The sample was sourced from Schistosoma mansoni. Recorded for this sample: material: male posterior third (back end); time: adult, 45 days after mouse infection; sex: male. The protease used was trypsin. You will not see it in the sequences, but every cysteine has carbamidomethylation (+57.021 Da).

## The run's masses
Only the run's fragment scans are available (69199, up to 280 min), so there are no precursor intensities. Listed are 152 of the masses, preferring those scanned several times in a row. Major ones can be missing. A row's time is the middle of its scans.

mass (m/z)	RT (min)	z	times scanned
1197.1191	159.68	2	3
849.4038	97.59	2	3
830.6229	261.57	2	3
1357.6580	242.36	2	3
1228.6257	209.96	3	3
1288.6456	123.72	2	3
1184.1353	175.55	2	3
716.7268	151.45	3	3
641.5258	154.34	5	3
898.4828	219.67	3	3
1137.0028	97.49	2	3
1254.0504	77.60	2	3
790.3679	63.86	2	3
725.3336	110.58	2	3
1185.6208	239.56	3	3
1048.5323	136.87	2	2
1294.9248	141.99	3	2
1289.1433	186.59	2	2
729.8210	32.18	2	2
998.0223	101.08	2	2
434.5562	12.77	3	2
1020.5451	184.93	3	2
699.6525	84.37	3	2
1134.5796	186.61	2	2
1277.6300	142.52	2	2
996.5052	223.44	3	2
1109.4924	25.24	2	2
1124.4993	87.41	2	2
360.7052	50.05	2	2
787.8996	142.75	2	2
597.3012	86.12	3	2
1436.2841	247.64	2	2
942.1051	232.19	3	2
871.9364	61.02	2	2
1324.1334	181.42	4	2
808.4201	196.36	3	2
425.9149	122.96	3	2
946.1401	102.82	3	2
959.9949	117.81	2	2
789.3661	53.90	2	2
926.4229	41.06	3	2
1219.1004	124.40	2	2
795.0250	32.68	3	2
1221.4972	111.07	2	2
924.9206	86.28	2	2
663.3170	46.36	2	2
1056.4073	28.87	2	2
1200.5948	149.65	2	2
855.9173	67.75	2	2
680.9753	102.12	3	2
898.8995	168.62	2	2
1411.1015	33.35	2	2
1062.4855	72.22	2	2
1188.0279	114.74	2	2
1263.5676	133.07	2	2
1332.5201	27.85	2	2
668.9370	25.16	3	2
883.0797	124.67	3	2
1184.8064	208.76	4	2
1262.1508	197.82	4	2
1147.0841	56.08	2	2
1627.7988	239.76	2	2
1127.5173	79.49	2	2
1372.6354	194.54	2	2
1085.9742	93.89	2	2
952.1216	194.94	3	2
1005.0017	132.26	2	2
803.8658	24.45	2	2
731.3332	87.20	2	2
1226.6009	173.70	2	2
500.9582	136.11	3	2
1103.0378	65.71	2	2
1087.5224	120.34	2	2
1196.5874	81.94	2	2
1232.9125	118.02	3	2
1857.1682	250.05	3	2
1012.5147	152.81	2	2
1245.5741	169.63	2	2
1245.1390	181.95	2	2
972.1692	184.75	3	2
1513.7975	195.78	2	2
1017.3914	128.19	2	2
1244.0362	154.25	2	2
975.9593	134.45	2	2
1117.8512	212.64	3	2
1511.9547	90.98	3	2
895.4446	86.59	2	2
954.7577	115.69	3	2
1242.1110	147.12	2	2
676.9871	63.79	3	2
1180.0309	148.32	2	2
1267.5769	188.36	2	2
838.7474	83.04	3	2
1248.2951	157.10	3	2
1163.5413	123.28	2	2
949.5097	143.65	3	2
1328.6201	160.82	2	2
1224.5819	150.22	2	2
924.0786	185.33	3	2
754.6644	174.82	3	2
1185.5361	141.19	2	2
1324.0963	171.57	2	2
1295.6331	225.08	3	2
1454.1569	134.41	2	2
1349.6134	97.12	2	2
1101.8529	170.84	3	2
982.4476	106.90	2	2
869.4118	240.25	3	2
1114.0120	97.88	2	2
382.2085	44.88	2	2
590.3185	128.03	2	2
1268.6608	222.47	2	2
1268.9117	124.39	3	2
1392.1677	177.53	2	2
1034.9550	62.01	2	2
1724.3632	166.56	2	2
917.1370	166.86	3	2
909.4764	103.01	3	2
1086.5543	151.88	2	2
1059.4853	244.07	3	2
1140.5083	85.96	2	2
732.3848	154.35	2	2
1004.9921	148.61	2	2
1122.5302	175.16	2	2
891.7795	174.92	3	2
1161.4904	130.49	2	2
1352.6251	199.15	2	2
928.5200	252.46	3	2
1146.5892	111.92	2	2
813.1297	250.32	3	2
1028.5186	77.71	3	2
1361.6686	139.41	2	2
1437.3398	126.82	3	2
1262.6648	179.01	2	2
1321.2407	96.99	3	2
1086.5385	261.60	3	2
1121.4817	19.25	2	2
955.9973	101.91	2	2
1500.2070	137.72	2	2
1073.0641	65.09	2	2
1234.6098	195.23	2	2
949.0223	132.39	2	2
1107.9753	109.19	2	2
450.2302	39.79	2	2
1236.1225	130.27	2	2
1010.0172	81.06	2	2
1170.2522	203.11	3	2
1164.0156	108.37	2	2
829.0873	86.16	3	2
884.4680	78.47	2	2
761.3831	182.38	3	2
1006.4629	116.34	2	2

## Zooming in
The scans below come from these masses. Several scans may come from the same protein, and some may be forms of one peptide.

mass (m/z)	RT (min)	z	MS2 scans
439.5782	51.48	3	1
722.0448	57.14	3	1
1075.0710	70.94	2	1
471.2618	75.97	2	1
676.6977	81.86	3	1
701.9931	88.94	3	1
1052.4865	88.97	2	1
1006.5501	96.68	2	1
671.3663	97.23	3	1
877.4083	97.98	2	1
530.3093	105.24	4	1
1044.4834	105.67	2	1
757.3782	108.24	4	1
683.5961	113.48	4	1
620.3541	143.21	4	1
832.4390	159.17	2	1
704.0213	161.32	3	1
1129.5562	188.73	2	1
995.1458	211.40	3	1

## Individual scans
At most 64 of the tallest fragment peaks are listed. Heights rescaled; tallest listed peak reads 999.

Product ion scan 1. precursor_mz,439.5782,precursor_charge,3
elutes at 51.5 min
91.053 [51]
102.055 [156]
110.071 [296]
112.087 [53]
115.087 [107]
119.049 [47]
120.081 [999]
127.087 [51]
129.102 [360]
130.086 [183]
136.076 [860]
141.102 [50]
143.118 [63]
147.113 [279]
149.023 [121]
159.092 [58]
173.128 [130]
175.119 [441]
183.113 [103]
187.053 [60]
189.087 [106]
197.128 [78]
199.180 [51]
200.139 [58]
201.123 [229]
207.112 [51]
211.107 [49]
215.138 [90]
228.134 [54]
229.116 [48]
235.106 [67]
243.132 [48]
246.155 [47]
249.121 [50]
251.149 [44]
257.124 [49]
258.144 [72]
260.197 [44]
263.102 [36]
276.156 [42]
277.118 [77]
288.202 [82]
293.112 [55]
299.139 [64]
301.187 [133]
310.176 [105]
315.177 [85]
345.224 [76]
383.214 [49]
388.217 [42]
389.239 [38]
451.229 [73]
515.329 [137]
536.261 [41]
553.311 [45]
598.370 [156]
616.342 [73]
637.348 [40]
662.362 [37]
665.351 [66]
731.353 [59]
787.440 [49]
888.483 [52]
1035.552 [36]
Leading candidate: KHSSLVFELEK (90%)
Annotation: [(102.055, "immonium E"), (110.071, "immonium H"), (120.081, "immonium F"), (129.102, "y1-H2O+"), (130.086, "y1-NH3+"), (147.113, "y1+"), (258.144, "y2-H2O+"), (276.156, "y2+"), (389.239, "y3+"), (553.311, "b5+"), (665.351, "y5+")]

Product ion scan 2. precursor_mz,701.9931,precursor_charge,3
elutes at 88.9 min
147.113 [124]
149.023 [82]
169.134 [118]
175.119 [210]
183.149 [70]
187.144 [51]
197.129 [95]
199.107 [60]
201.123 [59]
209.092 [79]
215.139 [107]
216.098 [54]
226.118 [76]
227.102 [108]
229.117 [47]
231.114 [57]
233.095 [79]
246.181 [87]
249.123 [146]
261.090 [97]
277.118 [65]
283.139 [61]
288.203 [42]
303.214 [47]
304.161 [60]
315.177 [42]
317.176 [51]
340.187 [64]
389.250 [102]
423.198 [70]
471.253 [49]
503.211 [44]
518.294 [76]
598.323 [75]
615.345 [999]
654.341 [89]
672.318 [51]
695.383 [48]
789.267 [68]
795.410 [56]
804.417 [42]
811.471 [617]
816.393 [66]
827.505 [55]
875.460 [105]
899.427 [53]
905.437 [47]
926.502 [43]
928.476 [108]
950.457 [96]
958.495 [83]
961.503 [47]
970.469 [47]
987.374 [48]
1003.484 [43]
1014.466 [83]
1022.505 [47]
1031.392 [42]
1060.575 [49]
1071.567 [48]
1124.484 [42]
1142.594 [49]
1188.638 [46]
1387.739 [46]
Leading candidate: NKPNAM[Oxidation]EDDFDPVPEITR (90%)
Annotation: [(175.119, "y1+"), (226.118, "b2-NH3+"), (283.139, "int. PNA"), (340.187, "int. PEI"), (389.250, "y3+"), (518.294, "y4+"), (598.323, "y5-NH3+"), (615.345, "y5+"), (672.318, "b6+"), (811.471, "y7+"), (926.502, "y8+"), (1031.392, "b9+")]

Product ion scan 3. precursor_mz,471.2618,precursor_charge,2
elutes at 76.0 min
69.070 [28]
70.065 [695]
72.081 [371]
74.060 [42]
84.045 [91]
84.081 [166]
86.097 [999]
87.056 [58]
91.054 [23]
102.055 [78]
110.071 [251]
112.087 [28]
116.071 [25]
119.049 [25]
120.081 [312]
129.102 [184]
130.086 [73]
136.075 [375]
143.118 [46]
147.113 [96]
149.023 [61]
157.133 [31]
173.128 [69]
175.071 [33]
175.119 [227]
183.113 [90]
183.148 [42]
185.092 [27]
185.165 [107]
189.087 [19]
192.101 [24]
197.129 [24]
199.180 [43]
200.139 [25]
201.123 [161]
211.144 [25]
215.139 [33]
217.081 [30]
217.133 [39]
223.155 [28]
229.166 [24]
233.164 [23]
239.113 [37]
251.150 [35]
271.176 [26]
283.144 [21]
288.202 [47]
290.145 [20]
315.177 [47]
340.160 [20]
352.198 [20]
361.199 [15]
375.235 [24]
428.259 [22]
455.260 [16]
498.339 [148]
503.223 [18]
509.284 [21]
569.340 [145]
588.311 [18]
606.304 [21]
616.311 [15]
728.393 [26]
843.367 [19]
Leading candidate: no reliable match

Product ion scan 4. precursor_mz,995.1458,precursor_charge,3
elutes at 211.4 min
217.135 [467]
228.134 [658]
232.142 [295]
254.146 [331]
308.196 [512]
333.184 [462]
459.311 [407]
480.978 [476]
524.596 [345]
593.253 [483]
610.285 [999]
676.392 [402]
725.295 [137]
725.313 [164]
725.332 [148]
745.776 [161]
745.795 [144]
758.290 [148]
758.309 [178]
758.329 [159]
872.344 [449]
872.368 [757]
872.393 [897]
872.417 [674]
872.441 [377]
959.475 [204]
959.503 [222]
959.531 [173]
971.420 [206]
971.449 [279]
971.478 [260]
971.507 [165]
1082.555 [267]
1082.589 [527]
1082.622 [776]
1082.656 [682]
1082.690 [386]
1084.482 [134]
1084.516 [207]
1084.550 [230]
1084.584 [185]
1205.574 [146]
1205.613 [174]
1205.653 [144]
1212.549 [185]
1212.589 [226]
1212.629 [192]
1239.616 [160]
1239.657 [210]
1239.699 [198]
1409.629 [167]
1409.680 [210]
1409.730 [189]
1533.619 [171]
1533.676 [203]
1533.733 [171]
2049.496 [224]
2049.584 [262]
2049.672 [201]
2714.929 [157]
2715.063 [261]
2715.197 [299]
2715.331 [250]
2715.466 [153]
Leading candidate: NLYDIFSQYGNIEDVQLVFDNYTGR (90%)
Annotation: [(228.134, "b2+"), (232.142, "y2+"), (333.184, "y3+"), (593.253, "y5-NH3+"), (610.285, "y5+"), (725.313, "y6+"), (872.393, "y7+"), (971.449, "y8+"), (1084.550, "y9+"), (1212.589, "y10+"), (1239.616, "y21++"), (1409.680, "y12-NH3+")]

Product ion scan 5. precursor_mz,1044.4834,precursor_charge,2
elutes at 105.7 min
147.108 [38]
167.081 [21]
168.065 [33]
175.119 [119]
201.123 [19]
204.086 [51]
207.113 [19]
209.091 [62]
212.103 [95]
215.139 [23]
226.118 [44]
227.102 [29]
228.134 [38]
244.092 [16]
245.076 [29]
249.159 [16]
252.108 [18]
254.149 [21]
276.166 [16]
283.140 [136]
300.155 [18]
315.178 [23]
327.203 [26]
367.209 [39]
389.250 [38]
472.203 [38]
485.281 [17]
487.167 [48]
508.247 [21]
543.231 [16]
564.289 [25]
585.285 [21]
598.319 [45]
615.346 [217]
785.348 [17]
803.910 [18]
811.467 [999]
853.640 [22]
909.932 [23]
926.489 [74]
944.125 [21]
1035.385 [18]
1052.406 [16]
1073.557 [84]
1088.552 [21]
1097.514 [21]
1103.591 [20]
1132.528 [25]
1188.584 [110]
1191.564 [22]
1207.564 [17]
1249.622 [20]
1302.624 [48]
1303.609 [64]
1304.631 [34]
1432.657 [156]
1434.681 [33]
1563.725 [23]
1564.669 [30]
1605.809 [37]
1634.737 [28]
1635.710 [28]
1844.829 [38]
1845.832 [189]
Compared with scan 2, this peptide measures about 16.01 Da lighter. Shared peaks include that scan's y1+, y3+, y5+, y7+ and y8+.
Leading candidate: NKPNAMEDDFDPVPEITR (99%)
Annotation: [(175.119, "y1+"), (209.091, "int. PE-H2O"), (212.103, "int. PN"), (215.139, "int. IT"), (226.118, "b2-NH3+"), (227.102, "int. PE"), (245.076, "int. ED"), (276.166, "y2+"), (283.140, "int. PNA"), (389.250, "y3+"), (508.247, "b5-NH3+"), (598.319, "y5-NH3+"), (615.346, "y5+"), (811.467, "y7+"), (926.489, "y8+"), (1073.557, "y9+"), (1188.584, "y10+"), (1303.609, "y11+"), (1432.657, "y12+"), (1634.737, "y14+"), (1845.832, "y16+")]

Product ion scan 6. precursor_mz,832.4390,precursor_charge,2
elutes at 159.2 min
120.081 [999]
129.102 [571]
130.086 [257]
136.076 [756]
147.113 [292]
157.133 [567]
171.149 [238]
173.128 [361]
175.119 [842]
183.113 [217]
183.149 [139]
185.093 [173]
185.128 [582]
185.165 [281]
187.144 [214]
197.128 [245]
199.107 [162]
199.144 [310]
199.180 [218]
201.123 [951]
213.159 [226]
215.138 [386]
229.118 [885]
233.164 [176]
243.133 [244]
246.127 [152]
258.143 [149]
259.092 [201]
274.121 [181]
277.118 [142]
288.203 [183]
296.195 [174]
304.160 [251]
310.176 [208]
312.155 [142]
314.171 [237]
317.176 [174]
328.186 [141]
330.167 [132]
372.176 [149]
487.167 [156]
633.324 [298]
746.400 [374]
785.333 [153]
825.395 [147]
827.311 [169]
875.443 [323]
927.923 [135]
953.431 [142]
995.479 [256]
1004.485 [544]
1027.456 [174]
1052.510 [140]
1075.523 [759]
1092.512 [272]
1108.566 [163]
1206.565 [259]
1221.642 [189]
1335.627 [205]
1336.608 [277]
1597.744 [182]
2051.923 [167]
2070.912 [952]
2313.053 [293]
Leading candidate: ALEELLNSEELFTR (90%)
Annotation: [(120.081, "immonium F"), (157.133, "a2+"), (175.119, "y1+"), (185.128, "b2+"), (314.171, "b3+"), (995.479, "y8+"), (1108.566, "y9+"), (1221.642, "y10+")]
Another precursor seems to contribute: EVVEMAEELTVEER, 2+, precursor 831.90. Ions: b2+ 229.118, y2+ 304.160, b3+ 328.186, y5+ 633.324, y6+ 746.400, y7+ 875.443, y8+ 1004.485, y9+ 1075.523, y10+ 1206.565

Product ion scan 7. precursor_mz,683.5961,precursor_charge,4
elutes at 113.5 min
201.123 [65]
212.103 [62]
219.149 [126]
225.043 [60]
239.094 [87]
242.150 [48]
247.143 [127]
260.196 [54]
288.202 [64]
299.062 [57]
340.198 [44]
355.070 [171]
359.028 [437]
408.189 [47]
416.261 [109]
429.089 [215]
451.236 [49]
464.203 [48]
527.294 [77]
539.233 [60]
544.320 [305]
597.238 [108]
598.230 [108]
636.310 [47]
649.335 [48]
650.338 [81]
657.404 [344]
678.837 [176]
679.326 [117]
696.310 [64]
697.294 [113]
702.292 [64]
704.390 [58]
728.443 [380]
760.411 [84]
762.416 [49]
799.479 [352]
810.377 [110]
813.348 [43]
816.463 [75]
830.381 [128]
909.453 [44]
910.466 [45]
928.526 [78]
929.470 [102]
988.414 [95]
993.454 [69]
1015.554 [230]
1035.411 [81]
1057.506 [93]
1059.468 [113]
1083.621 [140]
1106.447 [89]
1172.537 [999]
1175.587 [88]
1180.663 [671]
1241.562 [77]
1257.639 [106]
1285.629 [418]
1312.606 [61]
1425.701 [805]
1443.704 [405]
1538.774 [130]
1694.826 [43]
Leading candidate: IANEAHGHVGADLASLCSEAALQQIR (99%)
Annotation: [(201.123, "int. SL"), (242.150, "int. LQ"), (288.202, "y2+"), (416.261, "y3+"), (527.294, "y4-NH3+"), (544.320, "y4+"), (636.310, "b6+"), (657.404, "y5+"), (678.837, "b14++"), (728.443, "y6+"), (799.479, "y7+"), (830.381, "b8+"), (928.526, "y8+"), (929.470, "b9+"), (993.454, "b20-H2O++"), (1015.554, "y9+"), (1057.506, "b11+"), (1172.537, "b12+"), (1175.587, "y10+"), (1257.639, "a13+"), (1285.629, "b13+"), (1425.701, "b15-H2O+"), (1443.704, "b15+"), (1538.774, "b16-H2O+")]

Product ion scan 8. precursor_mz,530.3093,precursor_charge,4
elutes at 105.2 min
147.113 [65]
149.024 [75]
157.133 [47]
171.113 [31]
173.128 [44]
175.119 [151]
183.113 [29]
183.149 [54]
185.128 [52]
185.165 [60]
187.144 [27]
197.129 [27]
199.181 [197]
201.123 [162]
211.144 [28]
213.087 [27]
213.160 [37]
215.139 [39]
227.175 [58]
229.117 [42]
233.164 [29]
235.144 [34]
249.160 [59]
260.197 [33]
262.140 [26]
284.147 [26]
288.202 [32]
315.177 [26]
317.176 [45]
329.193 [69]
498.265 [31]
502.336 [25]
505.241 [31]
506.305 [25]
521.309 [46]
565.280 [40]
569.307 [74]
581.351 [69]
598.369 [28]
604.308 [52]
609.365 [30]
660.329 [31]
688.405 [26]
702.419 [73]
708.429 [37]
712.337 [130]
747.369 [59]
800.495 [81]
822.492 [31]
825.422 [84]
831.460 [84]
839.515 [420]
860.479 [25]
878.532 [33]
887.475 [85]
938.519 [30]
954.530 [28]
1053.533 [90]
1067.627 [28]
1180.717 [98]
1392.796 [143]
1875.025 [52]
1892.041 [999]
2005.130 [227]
Leading candidate: IIGATNRPDIIDGAILRPGR (99%)
Annotation: [(157.133, "int. AI-CO"), (171.113, "int. IG"), (175.119, "y1+"), (185.128, "int. AI"), (199.181, "a2+"), (201.123, "int. DI-CO"), (213.087, "int. PD"), (227.175, "b2+"), (229.117, "int. DI"), (329.193, "y3+"), (581.351, "y5-NH3+"), (598.369, "y5+"), (822.492, "y8-NH3+"), (839.515, "y8+"), (1067.627, "y10+"), (1180.717, "y11+"), (1392.796, "y13+"), (1875.025, "y18-NH3+"), (1892.041, "y18+"), (2005.130, "y19+")]

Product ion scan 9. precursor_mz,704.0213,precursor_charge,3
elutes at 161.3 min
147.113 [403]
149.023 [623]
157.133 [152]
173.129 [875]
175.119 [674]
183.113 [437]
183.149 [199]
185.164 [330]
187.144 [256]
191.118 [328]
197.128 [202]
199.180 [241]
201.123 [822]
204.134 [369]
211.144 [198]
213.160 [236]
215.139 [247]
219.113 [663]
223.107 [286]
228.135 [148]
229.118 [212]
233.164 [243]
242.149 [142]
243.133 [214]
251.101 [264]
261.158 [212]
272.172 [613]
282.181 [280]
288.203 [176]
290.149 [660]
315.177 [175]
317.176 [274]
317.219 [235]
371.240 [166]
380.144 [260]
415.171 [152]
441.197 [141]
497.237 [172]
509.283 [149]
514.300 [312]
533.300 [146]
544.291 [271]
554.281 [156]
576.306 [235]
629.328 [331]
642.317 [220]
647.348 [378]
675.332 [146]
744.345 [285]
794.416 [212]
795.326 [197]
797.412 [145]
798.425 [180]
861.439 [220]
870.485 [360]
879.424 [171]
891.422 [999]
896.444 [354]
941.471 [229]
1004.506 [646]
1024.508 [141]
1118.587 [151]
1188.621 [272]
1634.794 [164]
Leading candidate: WNRFLSGKFATCHSSGVR (30%); PIPGASSEAAFPNTHRSASGR (5%); other (65%)
Annotation for the leading candidate: [(175.119, "y1+"), (229.118, "b3++"), (861.439, "b7+"), (896.444, "y16-H2O++"), (1118.587, "b9-H2O+")]

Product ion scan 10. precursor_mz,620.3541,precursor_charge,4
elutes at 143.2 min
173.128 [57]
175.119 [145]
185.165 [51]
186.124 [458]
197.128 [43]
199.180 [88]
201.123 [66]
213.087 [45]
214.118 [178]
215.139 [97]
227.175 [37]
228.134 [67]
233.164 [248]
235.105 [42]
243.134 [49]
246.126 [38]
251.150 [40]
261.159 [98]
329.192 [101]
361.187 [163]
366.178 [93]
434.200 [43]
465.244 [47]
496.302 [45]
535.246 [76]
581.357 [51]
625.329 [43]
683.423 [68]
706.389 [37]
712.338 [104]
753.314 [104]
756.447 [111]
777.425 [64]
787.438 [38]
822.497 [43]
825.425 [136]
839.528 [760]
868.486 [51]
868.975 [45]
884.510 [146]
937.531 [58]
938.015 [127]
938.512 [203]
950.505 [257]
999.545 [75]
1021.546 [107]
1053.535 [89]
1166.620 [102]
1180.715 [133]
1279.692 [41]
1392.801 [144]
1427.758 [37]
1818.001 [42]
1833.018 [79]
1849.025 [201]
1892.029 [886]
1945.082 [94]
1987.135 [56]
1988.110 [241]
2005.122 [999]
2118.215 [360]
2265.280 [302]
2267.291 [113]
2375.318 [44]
Relative to scan 8, this peptide measures about 360.18 Da heavier. The peaks in common include that scan's y1+, y3+, y8+, y11+, y13+, y18+ and y19+.
Leading candidate: NVFIIGATNRPDIIDGAILRPGR (90%)
Annotation: [(175.119, "y1+"), (186.124, "a2+"), (199.180, "int. II-CO"), (213.087, "int. PD"), (214.118, "b2+"), (227.175, "int. II"), (233.164, "int. FI-CO"), (261.159, "int. FI"), (329.192, "y3+"), (361.187, "b3+"), (581.357, "y5-NH3+"), (706.389, "b13++"), (822.497, "y8-NH3+"), (839.528, "y8+"), (937.531, "y9-NH3+"), (938.015, "y18-NH3++"), (938.512, "y18-NH3++ isotope"), (1166.620, "b11-NH3+"), (1180.715, "y11+"), (1392.801, "y13+"), (1818.001, "y17-NH3+"), (1892.029, "y18+"), (1987.135, "y19-H2O+"), (1988.110, "y19-NH3+"), (2005.122, "y19+"), (2118.215, "y20+"), (2265.280, "y21+")]

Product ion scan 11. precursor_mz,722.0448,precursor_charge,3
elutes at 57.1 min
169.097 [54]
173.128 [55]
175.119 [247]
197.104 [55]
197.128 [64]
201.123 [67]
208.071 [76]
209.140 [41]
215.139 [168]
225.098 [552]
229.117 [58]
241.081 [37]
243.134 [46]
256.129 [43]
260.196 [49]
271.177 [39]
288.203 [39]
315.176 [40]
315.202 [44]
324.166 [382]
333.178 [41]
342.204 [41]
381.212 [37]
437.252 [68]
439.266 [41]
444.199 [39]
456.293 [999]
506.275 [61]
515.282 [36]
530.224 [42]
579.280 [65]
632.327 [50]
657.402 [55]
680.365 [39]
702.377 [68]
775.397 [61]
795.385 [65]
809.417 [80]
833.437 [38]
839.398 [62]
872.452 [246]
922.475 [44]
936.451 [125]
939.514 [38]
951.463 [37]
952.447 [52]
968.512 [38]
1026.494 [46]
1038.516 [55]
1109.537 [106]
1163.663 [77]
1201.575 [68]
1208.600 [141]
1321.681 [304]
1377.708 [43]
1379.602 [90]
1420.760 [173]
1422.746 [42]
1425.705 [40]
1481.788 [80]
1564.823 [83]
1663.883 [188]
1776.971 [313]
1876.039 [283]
Leading candidate: SHVIVM[Oxidation]AATNRPNSVDPALR (90%)
Annotation: [(175.119, "y1+"), (197.104, "a2+"), (225.098, "b2+"), (271.177, "y2-NH3+"), (288.203, "y2+"), (324.166, "b3+"), (333.178, "b6-H2O++"), (437.252, "b4+"), (439.266, "y4-NH3+"), (456.293, "y4+"), (968.512, "y9+"), (1481.788, "y14+"), (1564.823, "y15-CH4SO+"), (1663.883, "y16-CH4SO+"), (1776.971, "y17-CH4SO+"), (1876.039, "y18-CH4SO+")]
Another precursor seems to contribute: APSIHPPYGDM[Oxidation]IK, 2+, precursor 721.36. Ions: b2+ 169.097, b3+ 256.129, y2+ 260.196, b5+ 506.275, y5+ 579.280, y7+ 839.398, y8+ 936.451

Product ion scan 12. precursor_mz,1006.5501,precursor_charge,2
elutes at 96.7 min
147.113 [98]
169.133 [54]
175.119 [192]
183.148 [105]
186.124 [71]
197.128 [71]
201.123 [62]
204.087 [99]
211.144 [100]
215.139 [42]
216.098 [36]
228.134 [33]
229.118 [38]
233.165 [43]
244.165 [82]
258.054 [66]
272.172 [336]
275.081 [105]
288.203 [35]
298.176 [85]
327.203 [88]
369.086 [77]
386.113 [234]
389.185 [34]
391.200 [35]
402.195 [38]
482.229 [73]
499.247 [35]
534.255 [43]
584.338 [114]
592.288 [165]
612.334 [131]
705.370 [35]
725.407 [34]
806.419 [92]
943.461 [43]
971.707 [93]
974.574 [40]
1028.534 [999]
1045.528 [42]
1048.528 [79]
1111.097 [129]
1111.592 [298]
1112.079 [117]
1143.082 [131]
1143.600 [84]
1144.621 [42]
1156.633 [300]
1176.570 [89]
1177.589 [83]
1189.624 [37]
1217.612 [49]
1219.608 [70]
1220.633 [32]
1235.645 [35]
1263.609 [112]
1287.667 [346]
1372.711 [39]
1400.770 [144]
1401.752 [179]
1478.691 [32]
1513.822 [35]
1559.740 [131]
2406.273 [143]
Leading candidate: PLSSNLLMKPVASSSVEPR (99%)
Annotation: [(169.133, "int. PV-CO"), (175.119, "y1+"), (183.148, "a2+"), (197.128, "int. PV"), (201.123, "int. LS"), (211.144, "b2+"), (228.134, "int. NL"), (229.118, "int. VE"), (272.172, "y2+"), (298.176, "b3+"), (402.195, "int. LSSN"), (482.229, "b5-NH3+"), (499.247, "b5+"), (584.338, "a6+"), (612.334, "b6+"), (725.407, "b7+"), (1028.534, "y10+"), (1156.633, "y11+"), (1287.667, "y12+"), (1400.770, "y13+"), (1513.822, "y14+")]

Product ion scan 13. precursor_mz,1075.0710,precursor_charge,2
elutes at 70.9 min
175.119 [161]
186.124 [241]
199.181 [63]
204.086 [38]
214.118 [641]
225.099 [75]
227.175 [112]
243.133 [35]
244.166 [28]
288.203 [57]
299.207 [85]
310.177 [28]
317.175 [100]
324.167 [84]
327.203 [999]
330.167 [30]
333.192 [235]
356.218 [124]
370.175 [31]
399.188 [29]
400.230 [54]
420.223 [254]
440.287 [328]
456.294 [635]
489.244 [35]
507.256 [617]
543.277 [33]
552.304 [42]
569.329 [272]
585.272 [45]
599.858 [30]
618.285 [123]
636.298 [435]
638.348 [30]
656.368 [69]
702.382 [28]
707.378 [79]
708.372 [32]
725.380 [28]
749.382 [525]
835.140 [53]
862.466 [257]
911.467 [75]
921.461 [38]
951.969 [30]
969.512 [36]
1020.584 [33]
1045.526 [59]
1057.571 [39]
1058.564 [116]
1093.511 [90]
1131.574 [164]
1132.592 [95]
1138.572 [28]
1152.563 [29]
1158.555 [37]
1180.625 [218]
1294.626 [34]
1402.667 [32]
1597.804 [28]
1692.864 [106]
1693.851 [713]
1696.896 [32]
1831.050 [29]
Leading candidate: SHVIVMAATNRPNSVDPALR picked at isotope +1 (55%); SHVIVMAATNRPN[Deamidated]SVDPALR (10%); other (35%)
Annotation for the leading candidate: [(175.119, "y1+"), (225.099, "b2+"), (288.203, "y2+"), (324.167, "b3+"), (399.188, "int. SVDP"), (456.294, "y4+"), (1180.625, "b11+"), (1692.864, "b16+")]

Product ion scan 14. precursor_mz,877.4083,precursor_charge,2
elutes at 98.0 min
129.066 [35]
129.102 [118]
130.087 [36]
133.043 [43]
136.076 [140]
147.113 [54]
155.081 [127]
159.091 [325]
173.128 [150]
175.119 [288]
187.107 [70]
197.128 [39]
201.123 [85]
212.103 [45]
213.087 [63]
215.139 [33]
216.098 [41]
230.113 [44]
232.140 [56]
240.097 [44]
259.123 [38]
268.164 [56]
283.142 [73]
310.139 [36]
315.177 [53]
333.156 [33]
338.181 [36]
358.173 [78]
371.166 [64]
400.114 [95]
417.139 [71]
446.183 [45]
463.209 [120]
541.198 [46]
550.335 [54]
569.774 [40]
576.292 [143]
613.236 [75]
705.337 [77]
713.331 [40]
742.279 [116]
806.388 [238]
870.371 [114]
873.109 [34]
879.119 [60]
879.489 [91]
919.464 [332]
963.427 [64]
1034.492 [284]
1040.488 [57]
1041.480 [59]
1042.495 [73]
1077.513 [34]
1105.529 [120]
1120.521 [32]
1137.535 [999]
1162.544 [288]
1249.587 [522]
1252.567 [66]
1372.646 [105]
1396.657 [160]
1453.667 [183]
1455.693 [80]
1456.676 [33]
Leading candidate: ATQGFSGADLTEICQR (99%)
Annotation: [(129.066, "int. GA"), (133.043, "immonium C(cam)"), (155.081, "b2-H2O+"), (175.119, "y1+"), (197.128, "int. LT-H2O"), (212.103, "int. TQ-H2O"), (215.139, "int. LT"), (216.098, "int. SGA"), (230.113, "int. TQ"), (283.142, "b3-H2O+"), (333.156, "int. QGF"), (358.173, "b4+"), (446.183, "y3-NH3+"), (463.209, "y3+"), (576.292, "y4+"), (705.337, "y5+"), (806.388, "y6+"), (919.464, "y7+"), (1034.492, "y8+"), (1105.529, "y9+"), (1162.544, "y10+"), (1249.587, "y11+"), (1396.657, "y12+"), (1453.667, "y13+")]

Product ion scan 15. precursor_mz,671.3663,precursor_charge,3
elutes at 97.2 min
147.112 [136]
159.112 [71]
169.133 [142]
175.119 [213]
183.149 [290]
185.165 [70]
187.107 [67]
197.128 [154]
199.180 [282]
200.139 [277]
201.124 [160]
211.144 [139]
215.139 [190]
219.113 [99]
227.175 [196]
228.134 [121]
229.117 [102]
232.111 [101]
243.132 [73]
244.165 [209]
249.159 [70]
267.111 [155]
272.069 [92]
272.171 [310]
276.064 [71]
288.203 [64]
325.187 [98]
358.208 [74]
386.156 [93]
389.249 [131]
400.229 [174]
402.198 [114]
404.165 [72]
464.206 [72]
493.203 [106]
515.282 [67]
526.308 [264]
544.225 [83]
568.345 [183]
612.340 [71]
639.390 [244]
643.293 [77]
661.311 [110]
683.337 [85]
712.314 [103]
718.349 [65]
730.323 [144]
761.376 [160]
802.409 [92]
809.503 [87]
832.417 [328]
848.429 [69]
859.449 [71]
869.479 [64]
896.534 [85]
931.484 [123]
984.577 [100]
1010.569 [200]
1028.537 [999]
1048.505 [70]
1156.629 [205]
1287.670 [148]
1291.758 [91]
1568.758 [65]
The same neutral mass as scan 12, at another charge. Recurring here: scan 12's b2+, b6+, y1+, y2+, y10+, y11+ and y12+.
Leading candidate: PLSSNLLMKPVASSSVEPR (99%)
Annotation: [(175.119, "y1+"), (183.149, "a2+"), (211.144, "b2+"), (272.171, "y2+"), (402.198, "int. LSSN"), (612.340, "b6+"), (761.376, "y7+"), (832.417, "y8+"), (931.484, "y9+"), (1028.537, "y10+"), (1156.629, "y11+"), (1287.670, "y12+")]

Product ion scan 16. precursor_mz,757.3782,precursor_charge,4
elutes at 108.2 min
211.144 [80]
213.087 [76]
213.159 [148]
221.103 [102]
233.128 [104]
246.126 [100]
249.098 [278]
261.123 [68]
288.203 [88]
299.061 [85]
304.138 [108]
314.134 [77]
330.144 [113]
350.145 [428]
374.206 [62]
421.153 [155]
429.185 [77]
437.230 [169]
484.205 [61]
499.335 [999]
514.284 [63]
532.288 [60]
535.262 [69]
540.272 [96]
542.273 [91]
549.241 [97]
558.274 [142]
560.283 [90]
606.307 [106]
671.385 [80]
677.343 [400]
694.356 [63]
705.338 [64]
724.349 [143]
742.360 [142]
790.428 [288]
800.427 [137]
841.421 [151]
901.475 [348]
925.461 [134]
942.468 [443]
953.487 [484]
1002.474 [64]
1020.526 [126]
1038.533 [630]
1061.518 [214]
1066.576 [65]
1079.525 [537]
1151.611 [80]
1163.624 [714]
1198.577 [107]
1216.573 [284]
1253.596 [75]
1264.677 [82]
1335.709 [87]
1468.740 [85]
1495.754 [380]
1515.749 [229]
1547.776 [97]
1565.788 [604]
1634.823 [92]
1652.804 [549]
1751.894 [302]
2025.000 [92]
Leading candidate: VIETDPSPYCIVSPDTTIHTEGDPVKR (99%)
Annotation: [(213.087, "int. DP"), (213.159, "b2+"), (233.128, "int. PY-CO"), (261.123, "int. PY"), (314.134, "int. TDP"), (421.153, "int. PYC"), (499.335, "y4+"), (540.272, "b5-H2O+"), (558.274, "b5+"), (671.385, "y6+"), (724.349, "b7-H2O+"), (742.360, "b7+"), (800.427, "y7+"), (901.475, "y8+"), (1002.474, "b9+"), (1020.526, "y9-H2O+"), (1038.533, "y9+"), (1151.611, "y10+"), (1335.709, "y12-H2O+"), (1468.740, "y13+"), (1547.776, "y14-H2O+"), (1565.788, "y14+"), (1634.823, "y15-H2O+"), (1652.804, "y15+"), (1751.894, "y16+"), (2025.000, "y18+")]

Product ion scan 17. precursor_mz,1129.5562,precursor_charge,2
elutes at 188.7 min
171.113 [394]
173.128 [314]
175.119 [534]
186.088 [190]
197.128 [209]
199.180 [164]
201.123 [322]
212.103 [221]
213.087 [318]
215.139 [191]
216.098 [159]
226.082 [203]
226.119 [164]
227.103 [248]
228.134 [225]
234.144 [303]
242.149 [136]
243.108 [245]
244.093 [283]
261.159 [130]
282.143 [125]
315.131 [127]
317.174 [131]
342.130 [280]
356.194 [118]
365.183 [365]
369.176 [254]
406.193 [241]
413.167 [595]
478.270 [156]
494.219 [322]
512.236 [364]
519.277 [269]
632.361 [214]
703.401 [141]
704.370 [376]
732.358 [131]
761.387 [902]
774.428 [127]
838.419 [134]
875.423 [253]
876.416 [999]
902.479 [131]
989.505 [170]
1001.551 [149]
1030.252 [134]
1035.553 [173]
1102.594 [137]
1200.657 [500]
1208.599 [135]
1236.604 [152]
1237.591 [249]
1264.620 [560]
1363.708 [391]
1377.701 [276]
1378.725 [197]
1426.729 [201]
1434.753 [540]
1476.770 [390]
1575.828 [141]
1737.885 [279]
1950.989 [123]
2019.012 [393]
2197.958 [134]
Leading candidate: AVANESGSFFFLINGPEIMSK (90%)
Annotation: [(171.113, "b2+"), (234.144, "y2+"), (242.149, "b3+"), (315.131, "int. ANE"), (356.194, "b4+"), (365.183, "y3+"), (478.270, "y4+"), (704.370, "y6+"), (761.387, "y7+"), (875.423, "y8+"), (1377.701, "y12-H2O+"), (1378.725, "y12-NH3+")]

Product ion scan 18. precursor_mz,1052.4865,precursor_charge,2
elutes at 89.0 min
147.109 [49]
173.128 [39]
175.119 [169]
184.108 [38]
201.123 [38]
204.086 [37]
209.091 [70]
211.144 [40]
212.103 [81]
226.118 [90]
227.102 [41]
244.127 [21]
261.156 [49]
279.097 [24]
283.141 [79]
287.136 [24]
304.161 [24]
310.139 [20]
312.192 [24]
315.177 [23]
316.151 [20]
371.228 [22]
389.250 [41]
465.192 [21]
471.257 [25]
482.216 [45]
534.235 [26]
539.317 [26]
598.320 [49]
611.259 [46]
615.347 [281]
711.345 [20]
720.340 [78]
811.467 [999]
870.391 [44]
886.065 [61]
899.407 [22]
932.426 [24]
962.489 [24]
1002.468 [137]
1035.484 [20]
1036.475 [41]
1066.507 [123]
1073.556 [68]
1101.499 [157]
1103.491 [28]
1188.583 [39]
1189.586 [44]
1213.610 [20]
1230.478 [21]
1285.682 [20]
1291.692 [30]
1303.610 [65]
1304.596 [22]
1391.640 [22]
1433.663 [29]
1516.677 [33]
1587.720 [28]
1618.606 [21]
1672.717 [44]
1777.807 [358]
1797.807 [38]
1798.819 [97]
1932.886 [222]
The same neutral mass as scan 2, in a different charge state and at about the same time. The peaks in common include scan 2's y1+, y3+, y5+ and y7+.
Leading candidate: NKPNAM[Oxidation]EDDFDPVPEITR (90%)
Annotation: [(175.119, "y1+"), (226.118, "b2-NH3+"), (283.141, "int. PNA"), (389.250, "y3+"), (598.320, "y5-NH3+"), (615.347, "y5+"), (811.467, "y7+"), (1073.556, "y9+"), (1188.583, "y10+"), (1189.586, "y10+ isotope"), (1303.610, "y11+")]

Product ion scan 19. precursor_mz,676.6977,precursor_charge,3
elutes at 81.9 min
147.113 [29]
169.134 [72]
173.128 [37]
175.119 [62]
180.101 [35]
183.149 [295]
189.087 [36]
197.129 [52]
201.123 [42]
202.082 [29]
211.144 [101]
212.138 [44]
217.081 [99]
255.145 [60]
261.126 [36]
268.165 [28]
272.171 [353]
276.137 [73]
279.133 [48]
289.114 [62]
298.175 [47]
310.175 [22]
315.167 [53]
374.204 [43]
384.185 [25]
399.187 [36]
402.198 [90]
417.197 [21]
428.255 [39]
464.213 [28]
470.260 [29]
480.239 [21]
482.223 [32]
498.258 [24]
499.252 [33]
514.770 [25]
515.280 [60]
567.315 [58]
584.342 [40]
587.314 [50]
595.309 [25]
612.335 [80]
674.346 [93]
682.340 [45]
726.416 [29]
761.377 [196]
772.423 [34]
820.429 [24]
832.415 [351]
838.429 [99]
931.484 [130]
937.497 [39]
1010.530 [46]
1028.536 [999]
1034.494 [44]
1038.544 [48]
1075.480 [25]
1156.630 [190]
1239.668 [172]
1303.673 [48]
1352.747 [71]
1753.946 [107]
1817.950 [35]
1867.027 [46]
Compared with scan 12, the neutral mass is about 15.99 Da heavier. Recurring here: that scan's b2+, b3+, b5+, b6+, y1+, y2+, y10+ and y11+. Moved by the same mass: scan 12's y12+ to 1303.673.
Leading candidate: PLSSNLLM[Oxidation]KPVASSSVEPR (99%)
Annotation: [(169.134, "int. PV-CO"), (173.128, "int. LS-CO"), (175.119, "y1+"), (183.149, "a2+"), (197.129, "int. PV"), (201.123, "int. LS"), (202.082, "int. SN"), (211.144, "b2+"), (255.145, "y2-NH3+"), (261.126, "int. LM[Oxidation]"), (268.165, "int. PVA"), (272.171, "y2+"), (276.137, "int. M[Oxidation]K"), (289.114, "int. SSN"), (298.175, "b3+"), (315.167, "int. SNL"), (384.185, "y3-NH3+"), (402.198, "int. LSSN"), (482.223, "b5-NH3+"), (499.252, "b5+"), (514.770, "y10++"), (584.342, "a6+"), (587.314, "y5+"), (595.309, "b6-NH3+"), (612.335, "b6+"), (674.346, "y6+"), (761.377, "y7+"), (832.415, "y8+"), (931.484, "y9+"), (1010.530, "y10-H2O+"), (1028.536, "y10+"), (1156.630, "y11+"), (1239.668, "y12-CH4SO+"), (1303.673, "y12+"), (1352.747, "y13-CH4SO+"), (1753.946, "y17-CH4SO+"), (1817.950, "y17+"), (1867.027, "y18-CH4SO+")]

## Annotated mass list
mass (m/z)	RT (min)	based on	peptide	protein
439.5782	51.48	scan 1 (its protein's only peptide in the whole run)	KHSSLVFELEK	GLOBIN domain-containing protein (A0A5K4F0F9) (rests on one peptide)
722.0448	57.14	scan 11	SHVIVM[Oxidation]AATNRPNSVDPALR	vesicle-fusing ATPase (G4M0P7)
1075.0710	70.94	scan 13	SHVIVMAATNRPNSVDPALR picked at isotope +1 (uncertain)	vesicle-fusing ATPase (G4M0P7), if the peptide is right
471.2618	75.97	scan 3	unknown	-
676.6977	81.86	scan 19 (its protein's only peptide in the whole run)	PLSSNLLM[Oxidation]KPVASSSVEPR	L-lactate dehydrogenase (G4VQZ4) (rests on one peptide)
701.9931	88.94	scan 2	NKPNAM[Oxidation]EDDFDPVPEITR	vesicle-fusing ATPase (G4M0P7)
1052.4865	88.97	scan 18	NKPNAM[Oxidation]EDDFDPVPEITR	vesicle-fusing ATPase (G4M0P7)
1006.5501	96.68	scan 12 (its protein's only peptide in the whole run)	PLSSNLLMKPVASSSVEPR	L-lactate dehydrogenase (G4VQZ4) (rests on one peptide)
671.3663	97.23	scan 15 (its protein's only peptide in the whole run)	PLSSNLLMKPVASSSVEPR	L-lactate dehydrogenase (G4VQZ4) (rests on one peptide)
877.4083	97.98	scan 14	ATQGFSGADLTEICQR	vesicle-fusing ATPase (G4M0P7)
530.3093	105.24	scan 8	IIGATNRPDIIDGAILRPGR	vesicle-fusing ATPase (G4M0P7)
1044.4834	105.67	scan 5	NKPNAMEDDFDPVPEITR	vesicle-fusing ATPase (G4M0P7)
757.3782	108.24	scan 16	VIETDPSPYCIVSPDTTIHTEGDPVKR	vesicle-fusing ATPase (G4M0P7)
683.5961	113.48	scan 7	IANEAHGHVGADLASLCSEAALQQIR	vesicle-fusing ATPase (G4M0P7)
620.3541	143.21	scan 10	NVFIIGATNRPDIIDGAILRPGR	vesicle-fusing ATPase (G4M0P7)
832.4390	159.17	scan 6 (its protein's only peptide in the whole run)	ALEELLNSEELFTR	Ras-associating domain-containing protein (A0A3Q0KQU8) (rests on one peptide)
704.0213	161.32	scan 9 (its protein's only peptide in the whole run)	WNRFLSGKFATCHSSGVR (only a guess)	GATOR complex protein WDR59 (A0A3Q0KQA0), if the peptide is right (rests on one peptide)
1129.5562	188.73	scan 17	AVANESGSFFFLINGPEIMSK	vesicle-fusing ATPase (G4M0P7)
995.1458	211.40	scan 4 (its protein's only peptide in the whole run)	NLYDIFSQYGNIEDVQLVFDNYTGR	Transformer-2-related (G4VPR1) (rests on one peptide)

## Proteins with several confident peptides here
- Scans 2, 5, 7, 8, 10, 11, 14, 16, 17 and 18: 8 peptides of vesicle-fusing ATPase (G4M0P7). These scans cover residues 162-188, 254-274, 336-355, 396-421, 613-635, 675-690 and 712-729 of its 803 residues. Scan 13 may belong here too.